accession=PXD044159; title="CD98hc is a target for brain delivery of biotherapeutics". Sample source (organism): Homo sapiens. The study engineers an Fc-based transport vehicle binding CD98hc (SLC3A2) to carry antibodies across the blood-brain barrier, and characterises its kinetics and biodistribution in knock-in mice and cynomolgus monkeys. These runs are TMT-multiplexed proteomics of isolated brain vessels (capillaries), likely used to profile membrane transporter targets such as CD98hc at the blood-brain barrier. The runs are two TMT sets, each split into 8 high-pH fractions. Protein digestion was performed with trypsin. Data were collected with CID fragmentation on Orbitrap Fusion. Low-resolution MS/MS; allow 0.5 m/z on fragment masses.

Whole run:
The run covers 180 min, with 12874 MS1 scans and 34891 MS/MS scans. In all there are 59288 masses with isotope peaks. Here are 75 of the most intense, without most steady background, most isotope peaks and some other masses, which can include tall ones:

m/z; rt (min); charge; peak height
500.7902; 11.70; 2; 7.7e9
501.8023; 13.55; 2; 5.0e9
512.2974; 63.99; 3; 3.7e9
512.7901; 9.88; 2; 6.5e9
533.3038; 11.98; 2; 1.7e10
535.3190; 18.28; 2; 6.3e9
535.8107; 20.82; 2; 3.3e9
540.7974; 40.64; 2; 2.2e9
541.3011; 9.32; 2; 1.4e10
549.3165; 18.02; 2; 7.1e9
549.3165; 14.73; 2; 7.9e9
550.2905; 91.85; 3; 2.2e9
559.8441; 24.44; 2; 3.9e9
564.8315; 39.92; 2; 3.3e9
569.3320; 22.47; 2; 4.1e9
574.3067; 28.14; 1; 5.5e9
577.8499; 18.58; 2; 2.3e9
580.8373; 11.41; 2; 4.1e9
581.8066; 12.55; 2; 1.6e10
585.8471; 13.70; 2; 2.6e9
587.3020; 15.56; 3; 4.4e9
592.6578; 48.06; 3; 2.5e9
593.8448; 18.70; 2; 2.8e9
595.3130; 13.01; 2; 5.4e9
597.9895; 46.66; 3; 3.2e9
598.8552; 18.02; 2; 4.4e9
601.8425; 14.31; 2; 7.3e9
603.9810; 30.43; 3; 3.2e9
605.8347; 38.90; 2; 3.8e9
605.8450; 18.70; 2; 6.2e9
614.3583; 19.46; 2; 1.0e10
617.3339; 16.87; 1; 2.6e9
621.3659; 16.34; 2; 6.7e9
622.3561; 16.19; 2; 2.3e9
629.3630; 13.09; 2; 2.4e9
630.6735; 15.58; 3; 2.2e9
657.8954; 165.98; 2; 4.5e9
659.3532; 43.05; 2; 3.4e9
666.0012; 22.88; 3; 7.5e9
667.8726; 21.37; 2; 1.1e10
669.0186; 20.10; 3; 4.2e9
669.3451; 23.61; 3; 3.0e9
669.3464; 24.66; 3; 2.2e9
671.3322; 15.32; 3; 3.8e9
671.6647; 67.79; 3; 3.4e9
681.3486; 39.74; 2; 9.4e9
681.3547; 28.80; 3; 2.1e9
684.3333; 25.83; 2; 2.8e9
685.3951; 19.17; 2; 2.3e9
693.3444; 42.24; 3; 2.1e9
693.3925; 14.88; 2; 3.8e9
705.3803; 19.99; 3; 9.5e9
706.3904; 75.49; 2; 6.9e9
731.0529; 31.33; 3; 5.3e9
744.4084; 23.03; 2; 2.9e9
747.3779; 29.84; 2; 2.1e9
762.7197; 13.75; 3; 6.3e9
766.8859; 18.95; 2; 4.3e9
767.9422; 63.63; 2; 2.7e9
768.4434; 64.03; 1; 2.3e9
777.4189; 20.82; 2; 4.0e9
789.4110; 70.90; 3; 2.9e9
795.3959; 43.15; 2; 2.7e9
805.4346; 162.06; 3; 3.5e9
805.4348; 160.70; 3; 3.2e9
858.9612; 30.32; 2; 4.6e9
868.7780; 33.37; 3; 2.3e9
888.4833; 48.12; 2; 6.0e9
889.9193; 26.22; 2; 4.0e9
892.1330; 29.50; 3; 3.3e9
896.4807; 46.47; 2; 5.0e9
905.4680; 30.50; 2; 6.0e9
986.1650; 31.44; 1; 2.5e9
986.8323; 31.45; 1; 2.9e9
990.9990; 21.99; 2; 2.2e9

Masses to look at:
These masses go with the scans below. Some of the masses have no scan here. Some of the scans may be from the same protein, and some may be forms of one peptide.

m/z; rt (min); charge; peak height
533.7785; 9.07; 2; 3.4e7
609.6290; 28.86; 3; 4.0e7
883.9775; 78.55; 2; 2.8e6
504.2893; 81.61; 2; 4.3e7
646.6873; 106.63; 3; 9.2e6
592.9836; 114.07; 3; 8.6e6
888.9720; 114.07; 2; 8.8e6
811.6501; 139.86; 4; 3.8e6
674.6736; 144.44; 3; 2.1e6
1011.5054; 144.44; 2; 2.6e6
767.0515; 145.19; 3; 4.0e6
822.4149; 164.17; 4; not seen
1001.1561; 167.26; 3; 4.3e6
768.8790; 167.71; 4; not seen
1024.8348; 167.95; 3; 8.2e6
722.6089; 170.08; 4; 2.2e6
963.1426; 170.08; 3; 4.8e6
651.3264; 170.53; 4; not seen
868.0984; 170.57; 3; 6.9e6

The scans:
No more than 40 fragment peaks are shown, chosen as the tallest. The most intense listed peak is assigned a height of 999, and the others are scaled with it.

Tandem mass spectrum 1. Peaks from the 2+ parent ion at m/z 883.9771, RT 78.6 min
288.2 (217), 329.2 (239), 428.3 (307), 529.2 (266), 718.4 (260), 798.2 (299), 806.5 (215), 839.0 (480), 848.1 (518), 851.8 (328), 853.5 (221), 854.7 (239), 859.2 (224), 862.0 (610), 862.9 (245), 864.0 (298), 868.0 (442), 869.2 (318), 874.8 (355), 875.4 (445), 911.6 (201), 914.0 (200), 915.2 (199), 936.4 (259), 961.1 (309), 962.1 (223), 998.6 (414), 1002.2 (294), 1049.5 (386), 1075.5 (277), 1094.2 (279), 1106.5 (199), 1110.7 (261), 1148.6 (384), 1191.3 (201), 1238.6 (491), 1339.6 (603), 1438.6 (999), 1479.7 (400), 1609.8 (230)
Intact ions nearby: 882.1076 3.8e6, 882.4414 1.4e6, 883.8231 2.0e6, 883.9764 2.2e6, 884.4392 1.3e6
What it could be:
- (tmt)-VVTYNNEVTTEIR	99%
Annotated peaks: 288.2 = y2, 329.2 = b1, 428.3 = b2, 529.2 = b3, 718.4 = y6, 806.5 = b5, 874.8 = parent-H2O++, 1049.5 = b7, 1075.5 = y9, 1148.6 = b8, 1238.6 = y10, 1339.6 = y11, 1438.6 = y12, 1479.7 = b11

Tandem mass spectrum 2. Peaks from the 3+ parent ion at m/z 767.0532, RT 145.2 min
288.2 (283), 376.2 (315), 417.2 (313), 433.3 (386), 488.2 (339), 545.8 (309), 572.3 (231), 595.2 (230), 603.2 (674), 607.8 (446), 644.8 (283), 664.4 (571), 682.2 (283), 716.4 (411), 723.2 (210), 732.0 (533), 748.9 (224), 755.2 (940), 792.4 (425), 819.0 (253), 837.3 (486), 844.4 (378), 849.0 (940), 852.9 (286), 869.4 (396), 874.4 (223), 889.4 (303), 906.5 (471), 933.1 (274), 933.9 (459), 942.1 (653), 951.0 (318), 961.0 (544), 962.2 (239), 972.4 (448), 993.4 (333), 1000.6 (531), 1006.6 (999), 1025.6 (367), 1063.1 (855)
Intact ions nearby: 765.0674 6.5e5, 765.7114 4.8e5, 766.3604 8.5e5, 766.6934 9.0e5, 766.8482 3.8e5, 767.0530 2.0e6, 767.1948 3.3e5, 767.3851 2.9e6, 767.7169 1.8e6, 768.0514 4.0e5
What it could be:
- (tmt)-ELAFALDTSEGVNQDTFGR	90%
Annotated peaks: 595.2 = y5, 644.8 = b10-H2O++, 682.2 = b11++, 723.2 = y6, 732.0 = b12++, 837.3 = y7, 852.9 = b14++, 874.4 = b6, 961.0 = b16++, 993.4 = y9, 1025.6 = b17-H2O++, 1063.1 = b18++

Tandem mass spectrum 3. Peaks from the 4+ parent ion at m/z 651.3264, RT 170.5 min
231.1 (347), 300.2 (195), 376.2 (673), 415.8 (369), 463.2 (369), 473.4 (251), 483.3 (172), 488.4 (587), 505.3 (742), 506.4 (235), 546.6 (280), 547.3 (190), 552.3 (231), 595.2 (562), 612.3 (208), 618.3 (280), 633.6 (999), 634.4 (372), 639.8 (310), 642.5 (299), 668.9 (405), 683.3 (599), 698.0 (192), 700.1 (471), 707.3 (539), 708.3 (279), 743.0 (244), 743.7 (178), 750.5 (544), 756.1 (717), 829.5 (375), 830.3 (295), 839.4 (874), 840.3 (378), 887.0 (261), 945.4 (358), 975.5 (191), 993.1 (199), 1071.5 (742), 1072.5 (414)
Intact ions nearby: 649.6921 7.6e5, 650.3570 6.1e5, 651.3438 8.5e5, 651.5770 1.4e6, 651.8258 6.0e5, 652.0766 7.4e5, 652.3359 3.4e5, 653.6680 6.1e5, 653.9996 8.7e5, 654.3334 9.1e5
What it could be:
- (tmt)-GPVEAFDFDEYQPEMLEK(tmt)	99%
Annotated peaks: 376.2 = y1, 473.4 = b7++, 483.3 = b3, 488.4 = y6++, 505.3 = y2, 506.4 = y2 M+1, 552.3 = y7++, 595.2 = b9-H2O++, 612.3 = b4, 618.3 = y3, 668.9 = b10++, 683.3 = b5, 698.0 = y9++, 750.5 = b11++, 756.1 = y10++, 829.5 = y11++, 887.0 = y12++, 945.4 = b7, 975.5 = y6, 993.1 = b15++

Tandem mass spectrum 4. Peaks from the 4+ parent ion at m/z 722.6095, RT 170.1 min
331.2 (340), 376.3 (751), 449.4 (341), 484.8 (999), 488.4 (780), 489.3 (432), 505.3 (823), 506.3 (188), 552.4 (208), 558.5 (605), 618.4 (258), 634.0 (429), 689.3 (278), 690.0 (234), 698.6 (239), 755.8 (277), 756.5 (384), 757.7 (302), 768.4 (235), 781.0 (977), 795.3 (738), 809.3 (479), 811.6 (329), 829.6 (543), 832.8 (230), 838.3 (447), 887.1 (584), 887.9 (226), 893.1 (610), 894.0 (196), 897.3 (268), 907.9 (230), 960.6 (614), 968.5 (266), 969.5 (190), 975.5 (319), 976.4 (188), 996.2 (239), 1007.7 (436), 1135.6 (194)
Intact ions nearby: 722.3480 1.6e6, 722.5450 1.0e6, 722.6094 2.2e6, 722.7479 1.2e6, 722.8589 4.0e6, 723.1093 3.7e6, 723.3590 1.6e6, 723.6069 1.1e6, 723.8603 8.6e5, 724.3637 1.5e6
Relative to scan 3, this peptide measures about 285.13 Da heavier. Shared peaks include that scan's y2, y3, y6, y6++, y7++, y10++, y11++ and y12++. Moved by the same mass, divided by the ion's charge: scan 3's b3 to 768.4 (b6 here), b4 to 897.3 (b7 here), b5 to 968.5 (b8 here), b10++ to 811.6 (b13++ here), b11++ to 893.1 (b14++ here).
What it could be:
- (tmt)-TPSGPVEAFDFDEYQPEMLEK(tmt)	99%
Annotated peaks: 331.2 = b1, 376.3 = y1, 488.4 = y6++, 505.3 = y2, 506.3 = y2 M+1, 552.4 = y7++, 618.4 = y3, 634.0 = y8++, 689.3 = b11++, 698.6 = y9++, 755.8 = y10++, 768.4 = b6, 811.6 = b13++, 829.6 = y11++, 887.1 = y12++, 893.1 = b14++, 897.3 = b7, 960.6 = y13++, 968.5 = b8, 969.5 = b8 M+1, 975.5 = y6, 976.4 = y6 M+1, 996.2 = y14++, 1135.6 = b18++

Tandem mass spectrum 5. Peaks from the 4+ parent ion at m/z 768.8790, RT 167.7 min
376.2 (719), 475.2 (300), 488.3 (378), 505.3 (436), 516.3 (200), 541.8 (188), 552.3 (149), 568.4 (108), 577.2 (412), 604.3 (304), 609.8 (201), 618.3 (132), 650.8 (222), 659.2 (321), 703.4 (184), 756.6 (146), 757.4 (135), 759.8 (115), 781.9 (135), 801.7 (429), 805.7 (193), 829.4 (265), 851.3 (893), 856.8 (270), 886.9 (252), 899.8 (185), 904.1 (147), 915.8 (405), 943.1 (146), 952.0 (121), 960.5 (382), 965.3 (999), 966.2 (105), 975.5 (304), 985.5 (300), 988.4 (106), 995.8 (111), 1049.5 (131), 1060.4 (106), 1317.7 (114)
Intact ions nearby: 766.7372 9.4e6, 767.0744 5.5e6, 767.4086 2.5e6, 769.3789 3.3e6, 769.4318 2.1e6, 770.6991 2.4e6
Against scan 4, this peptide measures about 185.08 Da heavier. Recurring here: scan 4's y2, y3, y6, y7++, y11++, y12++, y13++ and y14++. Shifted by that mass, divided by the ion's charge: that scan's b1 to 516.3 (b3 here), b11++ to 781.9 (b13++ here), b13++ to 904.1 (b15++ here), b14++ to 985.5 (b16++ here).
What it could be:
- (tmt)-ANTPSGPVEAFDFDEYQPEMLEK(tmt)	99%
Annotated peaks: 376.2 = y1, 488.3 = a3, 505.3 = y2, 516.3 = b3, 541.8 = b9++, 552.3 = y7++, 618.3 = y3, 650.8 = b11++, 781.9 = b13++, 829.4 = y11++, 886.9 = y12++, 904.1 = b15++, 960.5 = y13++, 975.5 = y6, 985.5 = b16++, 995.8 = y14++, 1049.5 = b17++, 1060.4 = y15++

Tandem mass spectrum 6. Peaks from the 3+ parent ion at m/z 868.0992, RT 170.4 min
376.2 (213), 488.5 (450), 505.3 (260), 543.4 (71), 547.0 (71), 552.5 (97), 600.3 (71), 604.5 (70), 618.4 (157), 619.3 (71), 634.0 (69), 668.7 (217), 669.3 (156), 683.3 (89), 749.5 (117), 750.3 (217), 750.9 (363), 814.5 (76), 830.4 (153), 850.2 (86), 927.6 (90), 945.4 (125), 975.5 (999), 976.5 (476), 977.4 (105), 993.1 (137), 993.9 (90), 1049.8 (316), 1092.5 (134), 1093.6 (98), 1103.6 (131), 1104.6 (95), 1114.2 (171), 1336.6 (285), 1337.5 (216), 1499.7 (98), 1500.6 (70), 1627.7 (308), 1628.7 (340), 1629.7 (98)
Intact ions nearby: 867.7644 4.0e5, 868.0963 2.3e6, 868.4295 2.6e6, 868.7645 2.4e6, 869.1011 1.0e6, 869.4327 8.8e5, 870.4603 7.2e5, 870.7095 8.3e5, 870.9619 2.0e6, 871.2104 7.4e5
The same neutral mass as scan 3, at another charge and at about the same time. Shared peaks include that scan's b11++, b15++, y1, y2, y3, y6, y6++ and y7++.
What it could be:
- (tmt)-GPVEAFDFDEYQPEMLEK(tmt)	99%
Annotated peaks: 376.2 = y1, 488.5 = y6++, 505.3 = y2, 543.4 = y7-H2O++, 547.0 = b8++, 552.5 = y7++, 600.3 = y3-H2O, 604.5 = b9++, 618.4 = y3, 619.3 = y3 M+1, 634.0 = y8++, 668.7 = b10++, 683.3 = b5, 749.5 = y4, 750.3 = b11++, 814.5 = b12++, 830.4 = b6, 927.6 = b14++, 945.4 = b7, 975.5 = y6, 976.5 = y6 M+1, 993.1 = b15++, 1049.8 = b16++, 1092.5 = b8, 1093.6 = b8 M+1, 1103.6 = y7, 1104.6 = y7 M+1, 1114.2 = b17++, 1336.6 = b10, 1337.5 = b10 M+1, 1499.7 = b11, 1500.6 = b11 M+1, 1627.7 = b12, 1628.7 = b12 M+1

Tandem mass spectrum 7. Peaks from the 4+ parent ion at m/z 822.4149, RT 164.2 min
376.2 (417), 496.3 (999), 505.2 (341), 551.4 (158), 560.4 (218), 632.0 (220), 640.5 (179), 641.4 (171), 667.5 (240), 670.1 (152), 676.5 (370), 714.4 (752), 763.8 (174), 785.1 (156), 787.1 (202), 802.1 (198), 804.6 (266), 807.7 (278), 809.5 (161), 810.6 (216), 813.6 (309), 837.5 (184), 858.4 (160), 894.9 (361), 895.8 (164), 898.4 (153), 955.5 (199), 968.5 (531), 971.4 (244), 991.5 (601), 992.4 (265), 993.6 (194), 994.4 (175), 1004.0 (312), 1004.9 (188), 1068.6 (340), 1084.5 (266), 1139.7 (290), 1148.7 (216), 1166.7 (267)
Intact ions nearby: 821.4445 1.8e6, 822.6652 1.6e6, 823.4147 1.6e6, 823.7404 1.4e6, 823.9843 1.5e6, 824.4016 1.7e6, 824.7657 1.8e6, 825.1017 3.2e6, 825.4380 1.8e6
Compared with scan 3, this peptide measures about 684.35 Da heavier. Shared peaks include that scan's y1 and y2. Shifted by that mass, divided by the ion's charge: that scan's y7++ to 894.9 (y12++ here).
What it could be:
- (tmt)-VVANTPSGPVEAFDFDEYQPEM(ox)LEK(tmt)	75%
- (tmt)-VVANTPSGPVEAFDFDEYQP(ox)EMLEK(tmt)	25%
The site of the modification is ambiguous.
Annotated peaks (best match): 376.2 = y1, 496.3 = y6++, 505.2 = y2, 560.4 = y7++, 667.5 = b12-H2O++, 676.5 = b12++, 714.4 = b5, 763.8 = y10++, 807.7 = b14++, 837.5 = y11++, 894.9 = y12++, 898.4 = b7, 955.5 = b8, 968.5 = y13++, 991.5 = y6, 992.4 = y6 M+1, 1004.0 = y14++, 1068.6 = y15++, 1084.5 = b18++, 1139.7 = b19-H2O++, 1148.7 = b19++, 1166.7 = y17++

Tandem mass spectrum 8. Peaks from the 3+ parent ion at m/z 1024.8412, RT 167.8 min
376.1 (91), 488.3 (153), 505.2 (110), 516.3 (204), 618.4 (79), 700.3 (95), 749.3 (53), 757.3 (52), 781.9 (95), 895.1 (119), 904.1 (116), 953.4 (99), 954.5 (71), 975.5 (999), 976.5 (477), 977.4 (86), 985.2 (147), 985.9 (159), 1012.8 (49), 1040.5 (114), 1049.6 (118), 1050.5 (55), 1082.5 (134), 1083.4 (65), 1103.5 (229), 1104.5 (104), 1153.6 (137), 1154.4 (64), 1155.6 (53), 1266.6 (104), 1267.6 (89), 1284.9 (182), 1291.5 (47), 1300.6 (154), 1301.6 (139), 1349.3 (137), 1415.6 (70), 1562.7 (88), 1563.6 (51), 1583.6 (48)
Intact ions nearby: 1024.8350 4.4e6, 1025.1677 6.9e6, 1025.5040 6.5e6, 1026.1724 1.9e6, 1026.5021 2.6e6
The same neutral mass as scan 5, at another charge and at about the same time. Recurring here: that scan's b13++, b15++, b16++, b17++, y1, y2, y3 and y6.
What it could be:
- (tmt)-ANTPSGPVEAFDFDEYQPEMLEK(tmt)	99%
Annotated peaks: 376.1 = y1, 488.3 = y6++ or a3, 505.2 = y2, 516.3 = b3, 618.4 = y3, 700.3 = b5, 749.3 = y4, 757.3 = b6, 781.9 = b13++, 895.1 = b15-H2O++, 904.1 = b15++, 953.4 = b8, 954.5 = b8 M+1, 975.5 = y6, 976.5 = y6 M+1, 985.9 = b16++, 1040.5 = b17-H2O++, 1049.6 = b17++, 1082.5 = b9, 1083.4 = b9 M+1, 1103.5 = y7, 1104.5 = y7 M+1, 1153.6 = b10, 1154.4 = b10 M+1, 1266.6 = y8, 1267.6 = y8 M+1, 1284.9 = b21++, 1300.6 = b11, 1301.6 = b11 M+1, 1349.3 = b22++, 1415.6 = b12, 1562.7 = b13, 1563.6 = b13 M+1

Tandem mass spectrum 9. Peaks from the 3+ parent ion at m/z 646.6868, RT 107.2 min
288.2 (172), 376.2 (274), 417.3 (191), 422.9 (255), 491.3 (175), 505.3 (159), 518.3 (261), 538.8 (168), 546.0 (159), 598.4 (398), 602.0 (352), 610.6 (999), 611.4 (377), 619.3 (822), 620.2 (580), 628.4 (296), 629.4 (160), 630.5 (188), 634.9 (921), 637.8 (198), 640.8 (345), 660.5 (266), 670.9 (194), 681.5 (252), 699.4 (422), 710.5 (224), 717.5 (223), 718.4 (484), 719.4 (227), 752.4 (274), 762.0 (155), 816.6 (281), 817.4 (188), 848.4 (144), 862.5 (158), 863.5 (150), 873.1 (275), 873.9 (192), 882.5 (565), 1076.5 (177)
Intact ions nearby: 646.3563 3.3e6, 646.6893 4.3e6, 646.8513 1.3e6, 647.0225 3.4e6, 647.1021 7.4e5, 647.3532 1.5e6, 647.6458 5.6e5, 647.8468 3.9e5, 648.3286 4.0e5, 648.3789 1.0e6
What it could be:
- (tmt)-VAVVTYNN(deam)EVTTEIR	40%
- (tmt)-VAVVTYN(deam)NEVTTEIR	40%
- something unlisted	20%
The site of the modification is ambiguous.
Annotated peaks (best match): 288.2 = y2, 417.3 = y3, 518.3 = y4, 538.8 = y9++, 598.4 = b4, 602.0 = b9-H2O++, 610.6 = b9++, 619.3 = y5, 640.8 = parent-H2O+++, 660.5 = b10++, 670.9 = y11++, 681.5 = b5-H2O, 699.4 = b5, 718.4 = y6, 719.4 = y6 M+1, 752.4 = b12-H2O++, 862.5 = b6, 882.5 = b14++, 1076.5 = y9

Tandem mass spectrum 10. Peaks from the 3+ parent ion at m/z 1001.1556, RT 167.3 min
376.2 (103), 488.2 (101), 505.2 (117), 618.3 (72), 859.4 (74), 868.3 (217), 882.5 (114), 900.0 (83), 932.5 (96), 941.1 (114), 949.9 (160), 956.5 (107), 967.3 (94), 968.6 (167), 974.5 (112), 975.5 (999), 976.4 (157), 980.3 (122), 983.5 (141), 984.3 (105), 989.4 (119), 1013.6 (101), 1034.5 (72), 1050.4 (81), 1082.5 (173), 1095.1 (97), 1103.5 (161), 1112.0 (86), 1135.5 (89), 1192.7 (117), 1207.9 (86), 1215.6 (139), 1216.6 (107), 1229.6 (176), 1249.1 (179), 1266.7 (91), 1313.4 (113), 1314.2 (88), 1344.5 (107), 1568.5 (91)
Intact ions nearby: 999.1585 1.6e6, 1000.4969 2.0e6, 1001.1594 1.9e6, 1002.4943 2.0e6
Compared with scan 5, this peptide measures about 71.04 Da lighter. Recurring here: scan 5's y1, y2, y3 and y6. Shifted by that mass, divided by the ion's charge: scan 5's b15++ to 868.3 (b14++ here), b16++ to 949.9 (b15++ here).
What it could be:
- (tmt)-NTPSGPVEAFDFDEYQPEMLEK(tmt)	90%
Annotated peaks: 376.2 = y1, 488.2 = y2-NH3 or y6++, 505.2 = y2, 618.3 = y3, 859.4 = b14-H2O++, 868.3 = b14++, 882.5 = b7, 941.1 = b15-H2O++, 949.9 = b15++, 975.5 = y6, 976.4 = y6 M+1, 983.5 = a8, 1082.5 = b9, 1103.5 = y7, 1192.7 = b19++, 1229.6 = b10, 1249.1 = b20++, 1266.7 = y8, 1313.4 = b21++, 1344.5 = b11

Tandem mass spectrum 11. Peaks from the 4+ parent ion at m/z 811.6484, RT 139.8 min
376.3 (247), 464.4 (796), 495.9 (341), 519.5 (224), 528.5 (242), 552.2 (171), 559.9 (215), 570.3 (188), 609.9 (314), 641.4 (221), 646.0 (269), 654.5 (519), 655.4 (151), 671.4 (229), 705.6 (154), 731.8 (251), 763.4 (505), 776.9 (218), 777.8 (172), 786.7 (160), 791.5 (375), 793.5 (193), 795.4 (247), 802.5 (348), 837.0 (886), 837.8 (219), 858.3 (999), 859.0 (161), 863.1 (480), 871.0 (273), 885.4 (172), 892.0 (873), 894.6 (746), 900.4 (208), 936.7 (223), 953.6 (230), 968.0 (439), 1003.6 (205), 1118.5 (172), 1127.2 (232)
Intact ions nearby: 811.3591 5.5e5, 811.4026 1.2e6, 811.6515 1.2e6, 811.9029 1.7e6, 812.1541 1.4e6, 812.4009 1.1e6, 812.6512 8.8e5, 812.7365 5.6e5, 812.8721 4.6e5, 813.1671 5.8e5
What it could be:
- VSVVANTPSGPVEAFDFDEYQPEM(ox)LEK(tmt)	65%
- VSVVANTPSGPVEAFDFDEYQP(ox)EMLEK(tmt)	25%
The site of the modification is ambiguous.
Annotated peaks (best match): 376.3 = y1, 552.2 = b6-H2O, 570.3 = b6, 646.0 = b14-H2O++, 671.4 = b7, 776.9 = b16-H2O++, 894.6 = y5, 1127.2 = b21++

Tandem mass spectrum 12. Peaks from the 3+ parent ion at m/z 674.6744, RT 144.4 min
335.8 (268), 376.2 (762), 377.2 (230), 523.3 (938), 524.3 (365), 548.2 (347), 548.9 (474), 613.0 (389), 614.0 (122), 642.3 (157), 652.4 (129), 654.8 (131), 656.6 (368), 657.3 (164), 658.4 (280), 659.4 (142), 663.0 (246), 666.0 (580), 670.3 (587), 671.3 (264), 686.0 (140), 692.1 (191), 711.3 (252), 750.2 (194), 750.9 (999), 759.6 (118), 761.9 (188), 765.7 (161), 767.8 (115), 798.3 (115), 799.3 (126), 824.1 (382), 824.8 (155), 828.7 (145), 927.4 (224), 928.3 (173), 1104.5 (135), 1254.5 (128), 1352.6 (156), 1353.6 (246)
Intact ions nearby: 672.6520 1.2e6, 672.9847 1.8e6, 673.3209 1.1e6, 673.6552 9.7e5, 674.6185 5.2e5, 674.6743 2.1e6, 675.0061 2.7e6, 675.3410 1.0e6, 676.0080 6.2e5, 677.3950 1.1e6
What it could be:
- EVYTFASEPNDVFFK(tmt)	99%
Annotated peaks: 335.8 = y3++, 376.2 = y1, 377.2 = y1 M+1, 523.3 = y2, 524.3 = y2 M+1, 548.2 = y7++, 613.0 = y8++, 652.4 = y3-H2O, 656.6 = y9++, 670.3 = y3, 671.3 = y3 M+1, 692.1 = y10++, 711.3 = b6, 750.2 = b13++, 765.7 = y11++, 798.3 = b7, 824.1 = b14++, 927.4 = b8, 1352.6 = b12

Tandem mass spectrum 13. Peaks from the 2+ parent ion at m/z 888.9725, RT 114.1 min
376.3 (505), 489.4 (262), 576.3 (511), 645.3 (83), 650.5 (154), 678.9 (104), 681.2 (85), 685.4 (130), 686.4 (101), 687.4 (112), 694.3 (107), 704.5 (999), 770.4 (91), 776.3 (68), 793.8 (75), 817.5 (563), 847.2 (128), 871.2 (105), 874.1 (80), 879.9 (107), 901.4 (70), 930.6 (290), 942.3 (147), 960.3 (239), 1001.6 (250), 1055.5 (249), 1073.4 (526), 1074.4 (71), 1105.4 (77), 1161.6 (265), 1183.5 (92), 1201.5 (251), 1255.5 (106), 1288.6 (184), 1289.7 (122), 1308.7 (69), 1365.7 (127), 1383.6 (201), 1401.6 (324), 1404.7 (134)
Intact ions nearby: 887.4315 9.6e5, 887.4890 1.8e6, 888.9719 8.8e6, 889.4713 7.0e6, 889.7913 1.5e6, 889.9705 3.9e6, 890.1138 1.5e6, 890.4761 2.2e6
What it could be:
- GDSIDQC(cam)ALIQSIK(tmt)	99%
Annotated peaks: 376.3 = y1, 489.4 = y2, 576.3 = y3, 645.3 = y9++, 687.4 = y4-NH3, 704.5 = y4, 776.3 = b7, 793.8 = y12-H2O++, 817.5 = y5, 847.2 = b8, 879.9 = parent-H2O++, 930.6 = y6, 942.3 = b9-H2O, 960.3 = b9, 1001.6 = y7, 1055.5 = b10-H2O, 1073.4 = b10, 1074.4 = b10 M+1, 1161.6 = y8, 1183.5 = b11-H2O, 1201.5 = b11, 1288.6 = b12, 1383.6 = b13-H2O, 1401.6 = b13, 1404.7 = y10

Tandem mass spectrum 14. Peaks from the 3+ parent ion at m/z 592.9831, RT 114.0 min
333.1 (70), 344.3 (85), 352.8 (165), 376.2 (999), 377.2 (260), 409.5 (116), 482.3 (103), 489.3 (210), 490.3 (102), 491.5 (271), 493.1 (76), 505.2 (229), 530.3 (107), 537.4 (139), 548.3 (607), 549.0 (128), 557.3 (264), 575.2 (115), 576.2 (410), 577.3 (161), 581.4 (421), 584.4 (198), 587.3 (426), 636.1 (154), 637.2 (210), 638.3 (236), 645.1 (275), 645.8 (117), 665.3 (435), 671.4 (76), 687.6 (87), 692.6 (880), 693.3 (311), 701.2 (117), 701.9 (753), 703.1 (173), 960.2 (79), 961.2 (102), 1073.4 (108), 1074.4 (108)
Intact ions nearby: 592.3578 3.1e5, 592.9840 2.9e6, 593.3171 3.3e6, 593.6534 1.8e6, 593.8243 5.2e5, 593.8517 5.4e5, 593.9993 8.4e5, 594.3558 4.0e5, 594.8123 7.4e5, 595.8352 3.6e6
The same neutral mass as scan 13, at another charge and at about the same time. Shared peaks include that scan's b9, b10, y1, y2, y3 and y9++.
What it could be:
- GDSIDQC(cam)ALIQSIK(tmt)	99%
Annotated peaks: 352.8 = y4++, 376.2 = y1, 377.2 = y1 M+1, 409.5 = y5++, 489.3 = y2, 537.4 = b10++, 576.2 = y3, 577.3 = y3 M+1, 581.4 = y8++, 587.3 = parent-H2O+++, 645.1 = b12++, 645.8 = y9++, 692.6 = b13-H2O++, 701.2 = b13++, 960.2 = b9, 1073.4 = b10

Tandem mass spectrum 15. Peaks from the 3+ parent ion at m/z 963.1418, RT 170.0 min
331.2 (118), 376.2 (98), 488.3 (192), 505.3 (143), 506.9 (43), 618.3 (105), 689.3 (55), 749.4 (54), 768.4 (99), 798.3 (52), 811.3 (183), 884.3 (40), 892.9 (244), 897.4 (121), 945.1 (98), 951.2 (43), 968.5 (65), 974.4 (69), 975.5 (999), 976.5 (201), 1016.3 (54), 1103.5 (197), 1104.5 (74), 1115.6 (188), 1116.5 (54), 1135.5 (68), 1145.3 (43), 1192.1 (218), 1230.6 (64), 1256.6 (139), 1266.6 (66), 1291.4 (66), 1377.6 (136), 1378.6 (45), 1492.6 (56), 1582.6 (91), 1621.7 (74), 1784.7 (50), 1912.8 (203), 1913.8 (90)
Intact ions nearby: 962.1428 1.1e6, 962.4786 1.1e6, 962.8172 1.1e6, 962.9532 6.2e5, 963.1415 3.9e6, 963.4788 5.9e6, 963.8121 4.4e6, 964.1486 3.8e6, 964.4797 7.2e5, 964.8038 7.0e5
Same neutral mass as scan 4, in a different charge state and at about the same time. The peaks in common include scan 4's b11++, b13++, b14++, b18++, y1, y2, y3 and y6.
What it could be:
- (tmt)-TPSGPVEAFDFDEYQPEMLEK(tmt)	99%
Annotated peaks: 331.2 = b1, 376.2 = y1, 488.3 = y2-NH3 or y6++, 505.3 = y2, 618.3 = y3, 689.3 = b11++, 749.4 = y4, 768.4 = b6, 811.3 = b13++, 892.9 = b14++, 897.4 = b7, 968.5 = b8, 975.5 = y6, 976.5 = y6 M+1, 1103.5 = y7, 1104.5 = y7 M+1, 1115.6 = b9, 1116.5 = b9 M+1, 1135.5 = b18++, 1192.1 = b19++, 1230.6 = b10, 1256.6 = b20++, 1266.6 = y8, 1377.6 = b11, 1378.6 = b11 M+1, 1492.6 = b12, 1621.7 = b13, 1784.7 = b14, 1912.8 = b15, 1913.8 = b15 M+1

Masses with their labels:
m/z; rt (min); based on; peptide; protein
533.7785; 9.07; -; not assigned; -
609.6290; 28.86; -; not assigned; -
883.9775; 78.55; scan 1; (tmt)-VVTYNNEVTTEIR; COL6A3
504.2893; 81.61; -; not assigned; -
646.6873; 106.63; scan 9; (tmt)-VAVVTYNN(deam)EVTTEIR (only a guess); COL6A3, if the peptide is right
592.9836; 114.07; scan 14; GDSIDQC(cam)ALIQSIK(tmt); COL6A3
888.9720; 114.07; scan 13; GDSIDQC(cam)ALIQSIK(tmt); COL6A3
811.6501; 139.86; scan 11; VSVVANTPSGPVEAFDFDEYQPEM(ox)LEK(tmt) (site uncertain); COL6A3
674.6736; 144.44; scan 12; EVYTFASEPNDVFFK(tmt); COL6A3
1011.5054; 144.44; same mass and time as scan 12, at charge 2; EVYTFASEPNDVFFK(tmt); COL6A3
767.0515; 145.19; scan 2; (tmt)-ELAFALDTSEGVNQDTFGR; COL6A3
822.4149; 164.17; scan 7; (tmt)-VVANTPSGPVEAFDFDEYQPEM(ox)LEK(tmt) (site uncertain); COL6A3
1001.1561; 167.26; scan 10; (tmt)-NTPSGPVEAFDFDEYQPEMLEK(tmt); COL6A3
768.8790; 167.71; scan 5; (tmt)-ANTPSGPVEAFDFDEYQPEMLEK(tmt); COL6A3
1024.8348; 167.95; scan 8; (tmt)-ANTPSGPVEAFDFDEYQPEMLEK(tmt); COL6A3
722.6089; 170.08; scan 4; (tmt)-TPSGPVEAFDFDEYQPEMLEK(tmt); COL6A3
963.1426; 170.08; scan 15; (tmt)-TPSGPVEAFDFDEYQPEMLEK(tmt); COL6A3
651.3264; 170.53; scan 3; (tmt)-GPVEAFDFDEYQPEMLEK(tmt); COL6A3
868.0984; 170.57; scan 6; (tmt)-GPVEAFDFDEYQPEMLEK(tmt); COL6A3

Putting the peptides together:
- Scans 1, 2, 3, 4, 5, 6, 7, 8, 10, 11, 12, 13, 14 and 15: 10 peptides of Collagen alpha-3(VI) chain (COL6A3, P12111). These scans cover residues 1887-1913, 2371-2384, 2402-2420, 2447-2459 and 2782-2796 of its 3177 residues. Scan 9 may belong here too.